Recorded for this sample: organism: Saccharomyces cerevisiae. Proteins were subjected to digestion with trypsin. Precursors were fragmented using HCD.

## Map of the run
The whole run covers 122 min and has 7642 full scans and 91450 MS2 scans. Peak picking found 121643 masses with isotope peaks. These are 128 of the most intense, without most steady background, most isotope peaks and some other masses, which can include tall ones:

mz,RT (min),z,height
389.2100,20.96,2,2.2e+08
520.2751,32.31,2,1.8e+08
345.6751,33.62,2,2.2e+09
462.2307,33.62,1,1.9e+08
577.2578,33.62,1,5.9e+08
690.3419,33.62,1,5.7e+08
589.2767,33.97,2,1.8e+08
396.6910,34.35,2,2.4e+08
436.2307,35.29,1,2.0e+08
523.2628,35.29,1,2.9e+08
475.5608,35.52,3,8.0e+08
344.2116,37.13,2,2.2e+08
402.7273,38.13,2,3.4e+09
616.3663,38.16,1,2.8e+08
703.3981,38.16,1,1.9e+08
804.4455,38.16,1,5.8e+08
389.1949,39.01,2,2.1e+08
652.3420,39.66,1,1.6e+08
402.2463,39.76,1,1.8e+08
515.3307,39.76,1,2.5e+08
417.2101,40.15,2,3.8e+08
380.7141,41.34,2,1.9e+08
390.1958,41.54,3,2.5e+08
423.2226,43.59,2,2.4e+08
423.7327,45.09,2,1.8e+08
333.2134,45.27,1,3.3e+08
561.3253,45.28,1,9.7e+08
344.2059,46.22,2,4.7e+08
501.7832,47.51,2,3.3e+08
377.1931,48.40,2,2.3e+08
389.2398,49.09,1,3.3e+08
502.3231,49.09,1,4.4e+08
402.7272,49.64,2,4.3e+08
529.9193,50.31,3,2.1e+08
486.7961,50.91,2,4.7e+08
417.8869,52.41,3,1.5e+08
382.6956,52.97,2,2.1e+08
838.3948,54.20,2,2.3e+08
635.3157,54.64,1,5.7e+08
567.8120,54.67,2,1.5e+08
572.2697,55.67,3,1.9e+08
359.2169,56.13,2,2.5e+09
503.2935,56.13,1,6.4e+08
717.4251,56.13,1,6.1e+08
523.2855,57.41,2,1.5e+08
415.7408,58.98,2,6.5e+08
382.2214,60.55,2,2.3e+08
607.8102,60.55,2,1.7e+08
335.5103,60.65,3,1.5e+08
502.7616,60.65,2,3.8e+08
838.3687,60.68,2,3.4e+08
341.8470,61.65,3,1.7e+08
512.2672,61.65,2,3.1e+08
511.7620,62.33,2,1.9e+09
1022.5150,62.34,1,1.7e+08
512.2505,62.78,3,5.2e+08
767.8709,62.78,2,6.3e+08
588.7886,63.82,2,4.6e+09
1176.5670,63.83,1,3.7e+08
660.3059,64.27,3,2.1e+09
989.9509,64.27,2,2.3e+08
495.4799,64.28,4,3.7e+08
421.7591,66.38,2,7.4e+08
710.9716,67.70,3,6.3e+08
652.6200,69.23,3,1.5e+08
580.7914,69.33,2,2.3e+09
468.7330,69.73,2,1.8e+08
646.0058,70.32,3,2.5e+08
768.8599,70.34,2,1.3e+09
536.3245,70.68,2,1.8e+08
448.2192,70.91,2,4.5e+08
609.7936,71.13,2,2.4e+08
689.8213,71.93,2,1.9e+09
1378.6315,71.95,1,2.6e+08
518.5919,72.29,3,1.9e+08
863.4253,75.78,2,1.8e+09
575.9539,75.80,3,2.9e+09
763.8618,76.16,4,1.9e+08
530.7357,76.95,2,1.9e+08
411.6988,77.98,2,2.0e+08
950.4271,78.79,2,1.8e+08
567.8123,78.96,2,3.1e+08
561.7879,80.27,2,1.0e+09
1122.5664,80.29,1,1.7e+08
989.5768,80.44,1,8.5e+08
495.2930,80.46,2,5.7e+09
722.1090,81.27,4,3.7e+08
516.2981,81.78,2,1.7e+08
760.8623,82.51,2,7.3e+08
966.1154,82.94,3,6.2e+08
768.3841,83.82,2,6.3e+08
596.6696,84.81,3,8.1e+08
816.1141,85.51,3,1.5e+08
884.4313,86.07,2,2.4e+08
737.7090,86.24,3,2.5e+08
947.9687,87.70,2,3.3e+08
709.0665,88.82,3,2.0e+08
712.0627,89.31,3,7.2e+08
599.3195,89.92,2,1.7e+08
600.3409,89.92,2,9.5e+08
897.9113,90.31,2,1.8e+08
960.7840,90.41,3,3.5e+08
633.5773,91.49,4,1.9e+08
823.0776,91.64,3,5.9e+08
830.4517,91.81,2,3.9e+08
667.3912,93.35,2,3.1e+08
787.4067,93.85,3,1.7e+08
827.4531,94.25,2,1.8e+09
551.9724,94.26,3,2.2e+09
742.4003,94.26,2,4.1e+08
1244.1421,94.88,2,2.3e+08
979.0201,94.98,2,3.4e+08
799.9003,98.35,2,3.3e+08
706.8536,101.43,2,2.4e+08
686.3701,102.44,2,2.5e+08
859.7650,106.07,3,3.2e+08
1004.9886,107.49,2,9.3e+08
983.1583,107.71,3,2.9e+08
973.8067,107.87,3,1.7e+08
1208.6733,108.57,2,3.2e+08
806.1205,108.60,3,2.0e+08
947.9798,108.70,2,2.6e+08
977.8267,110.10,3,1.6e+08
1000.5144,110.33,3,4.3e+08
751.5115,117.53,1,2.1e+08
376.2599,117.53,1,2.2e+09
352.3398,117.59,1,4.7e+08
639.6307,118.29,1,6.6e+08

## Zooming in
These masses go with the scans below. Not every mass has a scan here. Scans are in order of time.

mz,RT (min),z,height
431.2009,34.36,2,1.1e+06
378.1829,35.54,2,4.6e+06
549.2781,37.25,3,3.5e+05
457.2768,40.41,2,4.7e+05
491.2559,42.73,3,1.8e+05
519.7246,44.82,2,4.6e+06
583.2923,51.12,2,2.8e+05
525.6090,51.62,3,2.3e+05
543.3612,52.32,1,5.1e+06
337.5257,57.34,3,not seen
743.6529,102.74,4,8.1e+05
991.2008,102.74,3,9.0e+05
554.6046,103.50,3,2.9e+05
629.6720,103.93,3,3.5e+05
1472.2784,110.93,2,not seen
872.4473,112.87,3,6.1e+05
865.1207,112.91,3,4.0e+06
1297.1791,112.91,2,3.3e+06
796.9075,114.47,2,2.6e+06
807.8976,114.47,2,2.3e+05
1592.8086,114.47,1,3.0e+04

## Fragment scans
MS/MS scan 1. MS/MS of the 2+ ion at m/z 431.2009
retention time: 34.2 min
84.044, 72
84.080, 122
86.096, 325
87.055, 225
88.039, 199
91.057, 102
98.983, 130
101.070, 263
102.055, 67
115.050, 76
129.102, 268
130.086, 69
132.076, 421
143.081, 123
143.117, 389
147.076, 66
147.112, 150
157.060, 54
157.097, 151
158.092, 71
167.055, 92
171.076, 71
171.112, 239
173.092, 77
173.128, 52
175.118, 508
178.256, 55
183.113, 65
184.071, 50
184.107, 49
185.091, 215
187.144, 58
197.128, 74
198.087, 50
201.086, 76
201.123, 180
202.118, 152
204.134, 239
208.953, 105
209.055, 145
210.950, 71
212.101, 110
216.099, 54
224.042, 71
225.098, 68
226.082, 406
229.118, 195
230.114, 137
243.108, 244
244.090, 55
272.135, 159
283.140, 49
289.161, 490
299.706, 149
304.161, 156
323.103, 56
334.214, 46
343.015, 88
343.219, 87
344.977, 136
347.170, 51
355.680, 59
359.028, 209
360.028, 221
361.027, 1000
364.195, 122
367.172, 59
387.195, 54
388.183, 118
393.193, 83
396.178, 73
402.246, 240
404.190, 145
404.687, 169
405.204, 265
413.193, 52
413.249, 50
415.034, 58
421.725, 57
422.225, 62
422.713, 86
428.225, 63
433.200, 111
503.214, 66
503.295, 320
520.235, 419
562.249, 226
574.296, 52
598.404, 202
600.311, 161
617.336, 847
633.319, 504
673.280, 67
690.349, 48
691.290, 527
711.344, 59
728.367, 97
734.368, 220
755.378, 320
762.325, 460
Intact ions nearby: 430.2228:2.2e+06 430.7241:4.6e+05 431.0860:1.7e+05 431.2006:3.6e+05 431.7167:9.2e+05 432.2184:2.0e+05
Putative IDs:
  VAEEEER [98%]
Peak annotations: 175.12 (y1) | 304.16 (y2) | 433.20 (y3) | 562.25 (y4) | 691.29 (y5) | 762.33 (y6) | 171.11 (b2) | 158.09 (y1-NH3) | 673.28 (y5-H2O) | 143.12 (a2) | 84.04 (imm(E-H2O)) | 102.06 (imm(E))

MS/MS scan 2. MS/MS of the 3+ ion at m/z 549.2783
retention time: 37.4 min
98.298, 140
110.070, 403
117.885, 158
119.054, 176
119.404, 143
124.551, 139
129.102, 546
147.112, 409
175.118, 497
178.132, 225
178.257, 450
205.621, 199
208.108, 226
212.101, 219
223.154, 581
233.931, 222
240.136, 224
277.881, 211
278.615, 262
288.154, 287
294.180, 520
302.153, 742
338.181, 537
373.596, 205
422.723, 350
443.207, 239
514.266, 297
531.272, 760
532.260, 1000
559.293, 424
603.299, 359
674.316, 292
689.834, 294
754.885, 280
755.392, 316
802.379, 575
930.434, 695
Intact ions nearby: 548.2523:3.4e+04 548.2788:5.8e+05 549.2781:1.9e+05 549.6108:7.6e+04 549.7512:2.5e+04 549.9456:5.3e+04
Putative IDs:
  HIQSHIQQDQQQR [99%]
Peak annotations: 175.12 (y1) | 559.29 (y4) | 674.32 (y5) | 802.38 (y6) | 930.43 (y7) | 754.89 (y12 2+) | 603.30 (b5) | 302.15 (b5 2+) | 422.72 (b7 2+) | 689.83 (y11-NH3 2+) | 223.15 (a2) | 338.18 (int SHI) | 110.07 (imm(H)) | 755.39 (y12 2+ M+1)

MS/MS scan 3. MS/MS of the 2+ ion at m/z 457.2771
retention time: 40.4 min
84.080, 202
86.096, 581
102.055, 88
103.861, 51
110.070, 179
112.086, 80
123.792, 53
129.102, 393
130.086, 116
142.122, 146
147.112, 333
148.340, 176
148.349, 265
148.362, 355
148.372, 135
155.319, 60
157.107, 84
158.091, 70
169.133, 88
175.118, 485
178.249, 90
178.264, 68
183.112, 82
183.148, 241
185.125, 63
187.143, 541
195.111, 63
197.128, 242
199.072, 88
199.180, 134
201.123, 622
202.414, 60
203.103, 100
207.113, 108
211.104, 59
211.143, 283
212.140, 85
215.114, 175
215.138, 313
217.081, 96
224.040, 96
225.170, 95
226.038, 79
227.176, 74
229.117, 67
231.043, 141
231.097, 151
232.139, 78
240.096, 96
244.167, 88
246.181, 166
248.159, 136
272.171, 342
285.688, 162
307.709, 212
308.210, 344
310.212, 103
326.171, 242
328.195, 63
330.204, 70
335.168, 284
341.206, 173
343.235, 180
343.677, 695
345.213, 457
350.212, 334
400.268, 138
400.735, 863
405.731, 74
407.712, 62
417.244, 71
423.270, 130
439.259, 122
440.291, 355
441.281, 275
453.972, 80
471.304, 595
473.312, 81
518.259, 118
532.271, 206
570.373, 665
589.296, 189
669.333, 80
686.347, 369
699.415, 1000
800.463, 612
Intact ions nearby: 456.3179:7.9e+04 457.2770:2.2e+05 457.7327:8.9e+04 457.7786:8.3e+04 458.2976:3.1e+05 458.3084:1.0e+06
Putative IDs:
  ITEVAKPR [99%]
Peak annotations: 175.12 (y1) | 272.17 (y2) | 400.27 (y3) | 471.30 (y4) | 570.37 (y5) | 285.69 (y5 2+) | 699.42 (y6) | 350.21 (y6 2+) | 800.46 (y7) | 400.74 (y7 2+) | 215.14 (b2) | 157.11 (y1-H2O) | 158.09 (y1-NH3) | 341.21 (y6-H2O 2+) | 197.13 (b2-H2O) | 326.17 (b3-H2O) | 187.14 (a2) | 84.08 (imm(K-NH3)) | 86.10 (imm(L/I)) | 102.06 (imm(E)) | 112.09 (imm(R-NH3))

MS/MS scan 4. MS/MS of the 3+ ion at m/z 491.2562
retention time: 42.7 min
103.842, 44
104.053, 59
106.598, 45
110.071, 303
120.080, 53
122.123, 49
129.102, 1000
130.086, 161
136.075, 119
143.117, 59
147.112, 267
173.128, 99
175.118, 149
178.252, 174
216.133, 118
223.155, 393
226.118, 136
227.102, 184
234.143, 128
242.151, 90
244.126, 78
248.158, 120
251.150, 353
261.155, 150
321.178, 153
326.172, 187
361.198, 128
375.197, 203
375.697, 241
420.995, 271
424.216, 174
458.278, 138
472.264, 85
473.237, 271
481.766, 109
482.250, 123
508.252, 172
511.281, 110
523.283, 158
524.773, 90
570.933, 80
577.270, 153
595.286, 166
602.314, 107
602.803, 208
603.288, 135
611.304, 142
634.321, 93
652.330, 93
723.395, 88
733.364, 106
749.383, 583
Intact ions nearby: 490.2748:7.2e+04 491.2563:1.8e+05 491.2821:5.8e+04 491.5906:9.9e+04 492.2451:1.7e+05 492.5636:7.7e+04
Putative IDs:
  HIQESKPEVYNK [99%]
Peak annotations: 147.11 (y1) | 261.16 (y2) | 424.22 (y3) | 523.28 (y4) | 652.33 (y5) | 749.38 (y6) | 375.20 (y6 2+) | 611.30 (y10 2+) | 251.15 (b2) | 508.25 (b4) | 595.29 (b5) | 524.77 (b9 2+) | 129.10 (y1-H2O) | 130.09 (y1-NH3) | 244.13 (y2-NH3) | 634.32 (y5-H2O) | 602.31 (y10-H2O 2+) | 602.80 (y10-NH3 2+) | 361.20 (b3-H2O) | 577.27 (b5-H2O) | 223.16 (a2) | 216.13 (int SK) | 227.10 (int PE) | 242.15 (int IQ) | 326.17 (int PEV) | 473.24 (int QESK) | 110.07 (imm(H)) | 136.08 (imm(Y))

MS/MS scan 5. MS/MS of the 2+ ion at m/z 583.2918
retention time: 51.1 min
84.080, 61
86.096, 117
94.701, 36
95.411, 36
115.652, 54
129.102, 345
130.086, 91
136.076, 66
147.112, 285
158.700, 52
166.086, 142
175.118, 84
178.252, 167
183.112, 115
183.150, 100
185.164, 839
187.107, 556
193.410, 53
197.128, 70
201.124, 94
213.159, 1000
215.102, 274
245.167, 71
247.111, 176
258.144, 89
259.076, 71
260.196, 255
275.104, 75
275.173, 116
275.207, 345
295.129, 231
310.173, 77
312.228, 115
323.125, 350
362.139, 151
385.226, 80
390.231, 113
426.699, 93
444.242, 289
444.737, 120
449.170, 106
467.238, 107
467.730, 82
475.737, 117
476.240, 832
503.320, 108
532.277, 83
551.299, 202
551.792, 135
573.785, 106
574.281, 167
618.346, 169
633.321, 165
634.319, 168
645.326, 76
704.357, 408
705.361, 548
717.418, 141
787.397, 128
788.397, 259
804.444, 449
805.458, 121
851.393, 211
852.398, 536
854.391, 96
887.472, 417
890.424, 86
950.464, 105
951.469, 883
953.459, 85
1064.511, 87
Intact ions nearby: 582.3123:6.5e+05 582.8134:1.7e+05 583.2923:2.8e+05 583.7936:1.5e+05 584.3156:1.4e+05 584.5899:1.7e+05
Putative IDs:
  DVM[Oxidation]SVDIDKK [99%]
Peak annotations: 147.11 (y1) | 275.21 (y2) | 390.23 (y3) | 503.32 (y4) | 618.35 (y5) | 717.42 (y6) | 804.44 (y7) | 951.47 (y8) | 476.24 (y8 2+) | 215.10 (b2) | 362.14 (b3) | 449.17 (b4) | 129.10 (y1-H2O) | 130.09 (y1-NH3) | 444.24 (y8-CH4SO 2+) | 467.24 (y8-H2O 2+) | 467.73 (y8-NH3 2+) | 187.11 (a2) | 574.28 (prec-H2O 2+) | 84.08 (imm(K-NH3)) | 86.10 (imm(L/I))

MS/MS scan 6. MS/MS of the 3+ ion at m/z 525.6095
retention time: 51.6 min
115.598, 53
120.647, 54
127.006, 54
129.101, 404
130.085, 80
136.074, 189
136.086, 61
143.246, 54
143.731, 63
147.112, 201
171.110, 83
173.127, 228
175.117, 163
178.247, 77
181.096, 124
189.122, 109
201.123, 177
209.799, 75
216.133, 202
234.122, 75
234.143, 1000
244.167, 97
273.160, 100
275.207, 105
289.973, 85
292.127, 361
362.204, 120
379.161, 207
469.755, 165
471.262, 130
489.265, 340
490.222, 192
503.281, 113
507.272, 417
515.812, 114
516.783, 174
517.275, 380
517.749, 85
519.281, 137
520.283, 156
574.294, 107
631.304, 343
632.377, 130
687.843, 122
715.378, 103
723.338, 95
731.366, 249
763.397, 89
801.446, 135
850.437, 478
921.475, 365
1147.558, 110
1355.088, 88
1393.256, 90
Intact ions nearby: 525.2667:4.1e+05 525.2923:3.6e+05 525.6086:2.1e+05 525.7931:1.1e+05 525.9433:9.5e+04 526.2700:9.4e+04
Putative IDs:
  LSINN[Deamidated]SKQGESQLR [65%]
  LSINNSKQ[Deamidated]GESQLR [10%]
Too few site-determining ions to place the modification firmly.
Peak annotations, assuming the first: 175.12 (y1) | 503.28 (y4) | 516.78 (y9 2+) | 1147.56 (y10) | 574.29 (y10 2+) | 631.30 (y11 2+) | 687.84 (y12 2+) | 731.37 (y13 2+) | 201.12 (b2) | 173.13 (a2)

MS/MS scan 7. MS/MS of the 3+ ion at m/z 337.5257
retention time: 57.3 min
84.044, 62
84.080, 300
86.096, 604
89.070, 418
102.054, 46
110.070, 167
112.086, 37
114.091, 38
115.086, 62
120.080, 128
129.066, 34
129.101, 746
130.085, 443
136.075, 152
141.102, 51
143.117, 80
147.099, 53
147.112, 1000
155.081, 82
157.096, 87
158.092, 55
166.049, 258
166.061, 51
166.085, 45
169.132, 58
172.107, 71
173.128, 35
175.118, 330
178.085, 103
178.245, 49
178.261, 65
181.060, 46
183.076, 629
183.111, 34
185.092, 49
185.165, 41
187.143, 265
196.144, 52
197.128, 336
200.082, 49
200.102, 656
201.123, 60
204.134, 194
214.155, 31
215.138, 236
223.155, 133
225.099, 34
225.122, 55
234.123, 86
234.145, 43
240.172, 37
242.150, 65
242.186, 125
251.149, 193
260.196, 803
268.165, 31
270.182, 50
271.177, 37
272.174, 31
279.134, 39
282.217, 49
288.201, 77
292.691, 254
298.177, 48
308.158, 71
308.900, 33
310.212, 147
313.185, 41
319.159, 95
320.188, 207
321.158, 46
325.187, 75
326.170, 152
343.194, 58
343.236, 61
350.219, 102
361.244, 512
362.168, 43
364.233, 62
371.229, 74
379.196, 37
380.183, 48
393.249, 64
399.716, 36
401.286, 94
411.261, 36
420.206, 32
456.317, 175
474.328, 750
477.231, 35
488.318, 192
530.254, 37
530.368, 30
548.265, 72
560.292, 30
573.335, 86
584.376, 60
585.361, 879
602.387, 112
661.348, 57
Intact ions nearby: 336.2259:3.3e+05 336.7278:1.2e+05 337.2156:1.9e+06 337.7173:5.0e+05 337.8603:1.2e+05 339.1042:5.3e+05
Putative IDs:
  VLHIAGTN[Deamidated]GK [99%]
Peak annotations: 147.11 (y1) | 204.13 (y2) | 319.16 (y3) | 420.21 (y4) | 477.23 (y5) | 548.27 (y6) | 661.35 (y7) | 350.22 (b3) | 129.10 (y1-H2O) | 130.09 (y1-NH3) | 530.25 (y6-H2O) | 185.17 (a2) | 84.08 (imm(K-NH3)) | 86.10 (imm(L/I)) | 110.07 (imm(H))

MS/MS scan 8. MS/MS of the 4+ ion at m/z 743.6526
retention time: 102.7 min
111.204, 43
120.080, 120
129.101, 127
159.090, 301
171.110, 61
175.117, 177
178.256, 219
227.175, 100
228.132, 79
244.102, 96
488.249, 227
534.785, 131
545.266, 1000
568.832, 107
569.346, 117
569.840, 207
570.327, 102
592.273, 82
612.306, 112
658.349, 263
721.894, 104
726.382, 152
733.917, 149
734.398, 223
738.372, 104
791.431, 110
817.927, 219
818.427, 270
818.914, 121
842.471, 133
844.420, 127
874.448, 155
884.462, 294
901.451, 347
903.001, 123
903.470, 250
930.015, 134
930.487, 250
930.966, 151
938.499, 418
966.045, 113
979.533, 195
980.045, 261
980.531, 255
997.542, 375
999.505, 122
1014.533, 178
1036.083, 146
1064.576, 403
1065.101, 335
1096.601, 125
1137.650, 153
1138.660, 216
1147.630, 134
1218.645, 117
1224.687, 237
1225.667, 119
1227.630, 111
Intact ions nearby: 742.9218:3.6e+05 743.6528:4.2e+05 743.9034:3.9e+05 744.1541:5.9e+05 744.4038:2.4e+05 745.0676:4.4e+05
Putative IDs:
  GVVLTHYNIVAGIGGVGHNVIGWIGPTDR [99%]
Peak annotations: 175.12 (y1) | 488.25 (y4) | 545.27 (y5) | 658.35 (y6) | 844.42 (y7) | 901.45 (y8) | 1014.53 (y9) | 1227.63 (y11) | 817.93 (y16 2+) | 938.50 (y19 2+) | 884.46 (b8) | 997.54 (b9) | 1096.60 (b10) | 1224.69 (b12) | 930.02 (b19 2+) | 979.53 (b20 2+) | 1036.08 (b21 2+) | 1064.58 (b22 2+) | 980.53 (b9-NH3) | 129.10 (a2) | 228.13 (int NI) | 159.09 (imm(W)) | 818.43 (y16 2+ M+1)

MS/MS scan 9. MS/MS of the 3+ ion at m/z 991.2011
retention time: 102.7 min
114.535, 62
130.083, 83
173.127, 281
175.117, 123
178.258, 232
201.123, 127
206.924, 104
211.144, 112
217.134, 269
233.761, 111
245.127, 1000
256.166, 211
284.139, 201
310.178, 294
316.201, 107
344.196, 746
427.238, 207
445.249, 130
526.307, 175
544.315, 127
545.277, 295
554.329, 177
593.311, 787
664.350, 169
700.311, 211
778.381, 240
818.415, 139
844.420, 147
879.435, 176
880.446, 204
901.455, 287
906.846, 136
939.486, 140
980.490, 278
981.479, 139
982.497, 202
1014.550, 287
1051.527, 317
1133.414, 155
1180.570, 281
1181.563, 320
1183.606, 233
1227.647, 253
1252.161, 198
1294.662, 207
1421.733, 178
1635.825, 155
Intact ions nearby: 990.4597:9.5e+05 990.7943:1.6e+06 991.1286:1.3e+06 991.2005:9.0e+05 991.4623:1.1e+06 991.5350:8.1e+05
The same neutral mass as scan 8, in a different charge state and at about the same time. Shared peaks include scan 8's y1, y5, y7, y8, y9 and y11.
Putative IDs:
  GVVLTHYNIVAGIGGVGHNVIGWIGPTDR [90%]
Peak annotations: 175.12 (y1) | 545.28 (y5) | 844.42 (y7) | 901.46 (y8) | 1014.55 (y9) | 1227.65 (y11) | 1421.73 (y13) | 256.17 (b3)

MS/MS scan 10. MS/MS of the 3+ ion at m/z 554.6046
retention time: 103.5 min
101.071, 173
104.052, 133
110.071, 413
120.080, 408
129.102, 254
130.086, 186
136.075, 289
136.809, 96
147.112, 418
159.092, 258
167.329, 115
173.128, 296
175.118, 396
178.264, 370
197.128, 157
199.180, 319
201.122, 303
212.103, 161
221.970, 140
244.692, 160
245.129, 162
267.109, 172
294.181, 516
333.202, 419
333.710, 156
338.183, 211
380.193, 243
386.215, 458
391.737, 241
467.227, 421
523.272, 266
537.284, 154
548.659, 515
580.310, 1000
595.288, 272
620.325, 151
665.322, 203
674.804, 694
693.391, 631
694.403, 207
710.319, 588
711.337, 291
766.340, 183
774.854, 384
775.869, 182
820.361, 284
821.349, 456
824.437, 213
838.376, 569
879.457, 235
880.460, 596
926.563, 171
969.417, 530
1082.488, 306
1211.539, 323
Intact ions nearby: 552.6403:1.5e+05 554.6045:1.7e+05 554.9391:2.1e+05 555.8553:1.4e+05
Putative IDs:
  ISIHEIMQDDWFK [99%]
Peak annotations: 147.11 (y1) | 294.18 (y2) | 595.29 (y4) | 710.32 (y5) | 838.38 (y6) | 969.42 (y7) | 1082.49 (y8) | 1211.54 (y9) | 674.80 (y10 2+) | 774.85 (y12 2+) | 201.12 (b2) | 580.31 (b5) | 693.39 (b6) | 824.44 (b7) | 129.10 (y1-H2O) | 130.09 (y1-NH3) | 820.36 (y6-H2O) | 821.35 (y6-NH3) | 766.34 (y12-NH3 2+) | 173.13 (a2) | 267.11 (int HE) | 338.18 (int SIH) | 380.19 (int IHE) | 467.23 (int SIHE) | 101.07 (imm(Q)) | 104.05 (imm(M)) | 110.07 (imm(H)) | 120.08 (imm(F)) | 159.09 (imm(W))

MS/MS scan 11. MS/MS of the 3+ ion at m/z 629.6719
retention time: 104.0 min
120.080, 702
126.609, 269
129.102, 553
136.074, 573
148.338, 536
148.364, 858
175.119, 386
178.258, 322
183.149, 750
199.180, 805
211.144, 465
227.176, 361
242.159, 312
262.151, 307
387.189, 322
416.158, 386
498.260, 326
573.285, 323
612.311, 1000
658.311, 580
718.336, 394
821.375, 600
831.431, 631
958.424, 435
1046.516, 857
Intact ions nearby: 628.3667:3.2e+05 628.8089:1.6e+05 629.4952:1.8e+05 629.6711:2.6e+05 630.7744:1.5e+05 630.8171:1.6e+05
Putative IDs:
  ILLIFSELHYPQEER [90%]
Peak annotations: 175.12 (y1) | 658.31 (y5) | 821.38 (y6) | 958.42 (y7) | 227.18 (b2) | 199.18 (a2) | 120.08 (imm(F)) | 136.07 (imm(Y))

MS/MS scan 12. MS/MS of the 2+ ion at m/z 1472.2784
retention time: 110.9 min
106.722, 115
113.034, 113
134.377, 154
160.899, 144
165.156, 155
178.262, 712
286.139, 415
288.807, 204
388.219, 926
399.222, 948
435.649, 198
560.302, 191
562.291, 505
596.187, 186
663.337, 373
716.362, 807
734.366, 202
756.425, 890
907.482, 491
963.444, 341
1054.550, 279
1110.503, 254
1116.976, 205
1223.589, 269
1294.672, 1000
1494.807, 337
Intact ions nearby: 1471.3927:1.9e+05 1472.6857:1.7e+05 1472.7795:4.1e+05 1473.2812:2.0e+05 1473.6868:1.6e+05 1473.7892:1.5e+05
Putative IDs:
  [Acetyl]-ATALYTANDFILISLPQNAQPVTAPGSK [90%]
Peak annotations: 388.22 (y4) | 560.30 (y6) | 756.43 (y8) | 1294.67 (y13) | 286.14 (b3) | 399.22 (b4) | 562.29 (b5) | 663.34 (b6) | 734.37 (b7) | 963.44 (b9) | 1110.50 (b10) | 1223.59 (b11) | 716.36 (b7-H2O)

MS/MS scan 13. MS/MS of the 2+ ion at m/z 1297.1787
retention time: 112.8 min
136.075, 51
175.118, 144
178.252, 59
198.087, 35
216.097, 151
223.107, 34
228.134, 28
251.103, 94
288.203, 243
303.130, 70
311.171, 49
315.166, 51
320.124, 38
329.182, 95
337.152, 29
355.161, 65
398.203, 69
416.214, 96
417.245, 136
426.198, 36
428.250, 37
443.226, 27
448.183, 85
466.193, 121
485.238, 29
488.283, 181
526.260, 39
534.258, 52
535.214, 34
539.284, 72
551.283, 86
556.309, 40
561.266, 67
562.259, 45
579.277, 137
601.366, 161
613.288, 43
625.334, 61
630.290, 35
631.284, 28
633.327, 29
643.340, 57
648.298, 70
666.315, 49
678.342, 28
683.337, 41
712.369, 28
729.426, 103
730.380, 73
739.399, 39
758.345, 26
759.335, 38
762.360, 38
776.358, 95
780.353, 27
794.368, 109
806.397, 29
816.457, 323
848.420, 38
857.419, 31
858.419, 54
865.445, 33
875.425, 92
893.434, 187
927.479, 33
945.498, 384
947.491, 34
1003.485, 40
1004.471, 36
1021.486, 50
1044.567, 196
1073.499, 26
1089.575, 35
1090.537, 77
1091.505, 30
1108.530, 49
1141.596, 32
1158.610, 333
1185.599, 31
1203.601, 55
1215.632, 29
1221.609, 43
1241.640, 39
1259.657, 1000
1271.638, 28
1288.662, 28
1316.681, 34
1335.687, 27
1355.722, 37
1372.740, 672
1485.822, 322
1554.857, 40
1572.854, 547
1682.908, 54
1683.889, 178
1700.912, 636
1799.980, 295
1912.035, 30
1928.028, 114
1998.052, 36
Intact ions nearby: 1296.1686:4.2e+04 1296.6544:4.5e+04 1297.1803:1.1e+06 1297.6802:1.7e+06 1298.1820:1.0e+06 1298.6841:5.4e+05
Putative IDs:
  YSSQLSQVQSLITNVESQLAEIR [99%]
Peak annotations: 175.12 (y1) | 288.20 (y2) | 417.25 (y3) | 488.28 (y4) | 601.37 (y5) | 729.43 (y6) | 816.46 (y7) | 945.50 (y8) | 1044.57 (y9) | 1158.61 (y10) | 1259.66 (y11) | 1372.74 (y12) | 1485.82 (y13) | 1572.85 (y14) | 1700.91 (y15) | 1799.98 (y16) | 1928.03 (y17) | 1215.63 (y22 2+) | 251.10 (b2) | 466.19 (b4) | 579.28 (b5) | 666.32 (b6) | 794.37 (b7) | 893.43 (b8) | 1021.49 (b9) | 1108.53 (b10) | 1221.61 (b11) | 927.48 (y8-H2O) | 1241.64 (y11-H2O) | 1355.72 (y12-NH3) | 1554.86 (y14-H2O) | 1682.91 (y15-H2O) | 1683.89 (y15-NH3) | 1998.05 (y18-NH3) | 320.12 (b3-H2O) | 448.18 (b4-H2O) | 561.27 (b5-H2O) | 648.30 (b6-H2O) | 776.36 (b7-H2O) | 875.43 (b8-H2O) | 1003.49 (b9-H2O) | 1004.47 (b9-NH3) | 1091.51 (b10-NH3) | 1203.60 (b11-H2O) | 1316.68 (b12-H2O) | 223.11 (a2) | 551.28 (a5) | 865.45 (a8) | 1288.66 (prec-NH3 2+) | 198.09 (int SQ-H2O) | 216.10 (int SQ) | 228.13 (int QV) | 303.13 (int SSQ) | 311.17 (int SQL-H2O) | 315.17 (int SQV) | 329.18 (int SQL) | 416.21 (int SSQL) | 428.25 (int LSQV) | 443.23 (int SQVQ) | 136.08 (imm(Y))

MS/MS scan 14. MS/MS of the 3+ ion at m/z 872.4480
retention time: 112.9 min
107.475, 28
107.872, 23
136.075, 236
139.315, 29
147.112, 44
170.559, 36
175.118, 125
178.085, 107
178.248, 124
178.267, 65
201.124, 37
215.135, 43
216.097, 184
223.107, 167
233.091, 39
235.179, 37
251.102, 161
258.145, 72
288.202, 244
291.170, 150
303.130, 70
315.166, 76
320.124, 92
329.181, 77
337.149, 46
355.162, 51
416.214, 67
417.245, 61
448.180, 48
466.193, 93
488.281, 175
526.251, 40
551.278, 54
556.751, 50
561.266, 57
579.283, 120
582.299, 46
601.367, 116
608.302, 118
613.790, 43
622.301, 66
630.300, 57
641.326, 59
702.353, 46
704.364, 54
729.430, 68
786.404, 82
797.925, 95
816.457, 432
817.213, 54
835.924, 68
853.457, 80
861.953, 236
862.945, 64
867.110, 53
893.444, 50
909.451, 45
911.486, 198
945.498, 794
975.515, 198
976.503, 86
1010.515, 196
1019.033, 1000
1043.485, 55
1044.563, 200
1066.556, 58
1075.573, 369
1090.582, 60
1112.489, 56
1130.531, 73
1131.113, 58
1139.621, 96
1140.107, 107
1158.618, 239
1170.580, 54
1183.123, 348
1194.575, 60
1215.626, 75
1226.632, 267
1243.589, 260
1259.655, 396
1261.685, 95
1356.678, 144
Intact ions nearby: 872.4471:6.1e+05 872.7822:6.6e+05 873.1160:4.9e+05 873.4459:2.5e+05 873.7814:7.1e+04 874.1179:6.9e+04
Putative IDs: none found

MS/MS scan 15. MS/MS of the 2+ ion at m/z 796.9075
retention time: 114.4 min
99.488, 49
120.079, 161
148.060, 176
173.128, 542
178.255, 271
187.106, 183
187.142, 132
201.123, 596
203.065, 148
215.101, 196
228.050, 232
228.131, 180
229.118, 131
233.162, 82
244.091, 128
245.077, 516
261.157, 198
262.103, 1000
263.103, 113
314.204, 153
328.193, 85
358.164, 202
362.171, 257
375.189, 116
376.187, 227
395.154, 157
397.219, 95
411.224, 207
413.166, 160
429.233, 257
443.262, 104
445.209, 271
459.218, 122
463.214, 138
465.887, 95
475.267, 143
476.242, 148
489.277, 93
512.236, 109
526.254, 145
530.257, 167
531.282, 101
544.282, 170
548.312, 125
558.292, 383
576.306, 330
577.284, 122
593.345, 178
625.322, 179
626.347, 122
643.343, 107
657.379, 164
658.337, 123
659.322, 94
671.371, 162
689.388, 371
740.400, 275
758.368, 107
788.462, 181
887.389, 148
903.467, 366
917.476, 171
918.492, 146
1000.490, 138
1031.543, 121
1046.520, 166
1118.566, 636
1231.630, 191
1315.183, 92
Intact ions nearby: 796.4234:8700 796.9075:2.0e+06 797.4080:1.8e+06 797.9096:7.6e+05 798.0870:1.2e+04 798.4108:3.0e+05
Putative IDs:
  SLIDFLVEEATLNE [99%]
Peak annotations: 148.06 (y1) | 262.10 (y2) | 375.19 (y3) | 476.24 (y4) | 201.12 (b2) | 314.20 (b3) | 429.23 (b4) | 576.31 (b5) | 689.39 (b6) | 788.46 (b7) | 1046.52 (b9) | 244.09 (y2-H2O) | 245.08 (y2-NH3) | 358.16 (y3-NH3) | 459.22 (y4-NH3) | 887.39 (y8-NH3) | 1000.49 (y9-NH3) | 411.22 (b4-H2O) | 558.29 (b5-H2O) | 671.37 (b6-H2O) | 173.13 (a2) | 229.12 (int ID) | 263.10 (int DF) | 376.19 (int IDF) | 120.08 (imm(F))

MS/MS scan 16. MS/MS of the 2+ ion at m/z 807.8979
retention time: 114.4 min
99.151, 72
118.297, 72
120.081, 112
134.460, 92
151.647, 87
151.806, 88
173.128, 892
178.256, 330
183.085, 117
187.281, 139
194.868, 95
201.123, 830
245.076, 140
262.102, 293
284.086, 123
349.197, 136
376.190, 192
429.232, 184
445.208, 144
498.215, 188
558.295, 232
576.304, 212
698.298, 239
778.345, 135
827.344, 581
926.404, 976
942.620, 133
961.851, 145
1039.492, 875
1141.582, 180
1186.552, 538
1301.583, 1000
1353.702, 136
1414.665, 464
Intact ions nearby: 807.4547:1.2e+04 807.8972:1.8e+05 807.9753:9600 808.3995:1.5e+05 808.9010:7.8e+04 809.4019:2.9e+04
Relative to scan 15, the neutral mass is about 21.98 Da heavier. Shared peaks include that scan's b2, b4 and b5. Moved by the same mass: that scan's y2 to 284.09, y4 to 498.22.
Putative IDs:
  SLIDFLVEEATLNE with a sodium ion in place of a proton (+21.982 Da) (unlocalised) [90%]
Peak annotations: 284.09 (y2) | 498.22 (y4) | 698.30 (y6) | 827.34 (y7) | 926.40 (y8) | 1039.49 (y9) | 1186.55 (y10) | 1301.58 (y11) | 1414.67 (y12) | 201.12 (b2) | 429.23 (b4) | 576.30 (b5) | 558.30 (b5-H2O) | 173.13 (a2) | 120.08 (imm(F))

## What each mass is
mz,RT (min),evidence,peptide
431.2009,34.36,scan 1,VAEEEER
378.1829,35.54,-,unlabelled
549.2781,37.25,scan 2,HIQSHIQQDQQQR
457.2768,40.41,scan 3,ITEVAKPR
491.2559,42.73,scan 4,HIQESKPEVYNK
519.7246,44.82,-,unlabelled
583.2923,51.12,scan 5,DVM[Oxidation]SVDIDKK
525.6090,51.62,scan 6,LSINN[Deamidated]SKQGESQLR (uncertain)
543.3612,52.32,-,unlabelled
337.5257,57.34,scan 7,VLHIAGTN[Deamidated]GK
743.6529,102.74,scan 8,GVVLTHYNIVAGIGGVGHNVIGWIGPTDR
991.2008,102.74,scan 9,GVVLTHYNIVAGIGGVGHNVIGWIGPTDR
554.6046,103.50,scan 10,ISIHEIMQDDWFK
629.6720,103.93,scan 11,ILLIFSELHYPQEER
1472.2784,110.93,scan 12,[Acetyl]-ATALYTANDFILISLPQNAQPVTAPGSK
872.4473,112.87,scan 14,unlabelled
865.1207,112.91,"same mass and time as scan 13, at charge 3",YSSQLSQVQSLITNVESQLAEIR
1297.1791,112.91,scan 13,YSSQLSQVQSLITNVESQLAEIR
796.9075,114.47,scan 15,SLIDFLVEEATLNE
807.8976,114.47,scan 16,"SLIDFLVEEATLNE plus a sodium ion in place of a proton (+21.982 Da), site not determined"
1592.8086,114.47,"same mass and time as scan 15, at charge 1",SLIDFLVEEATLNE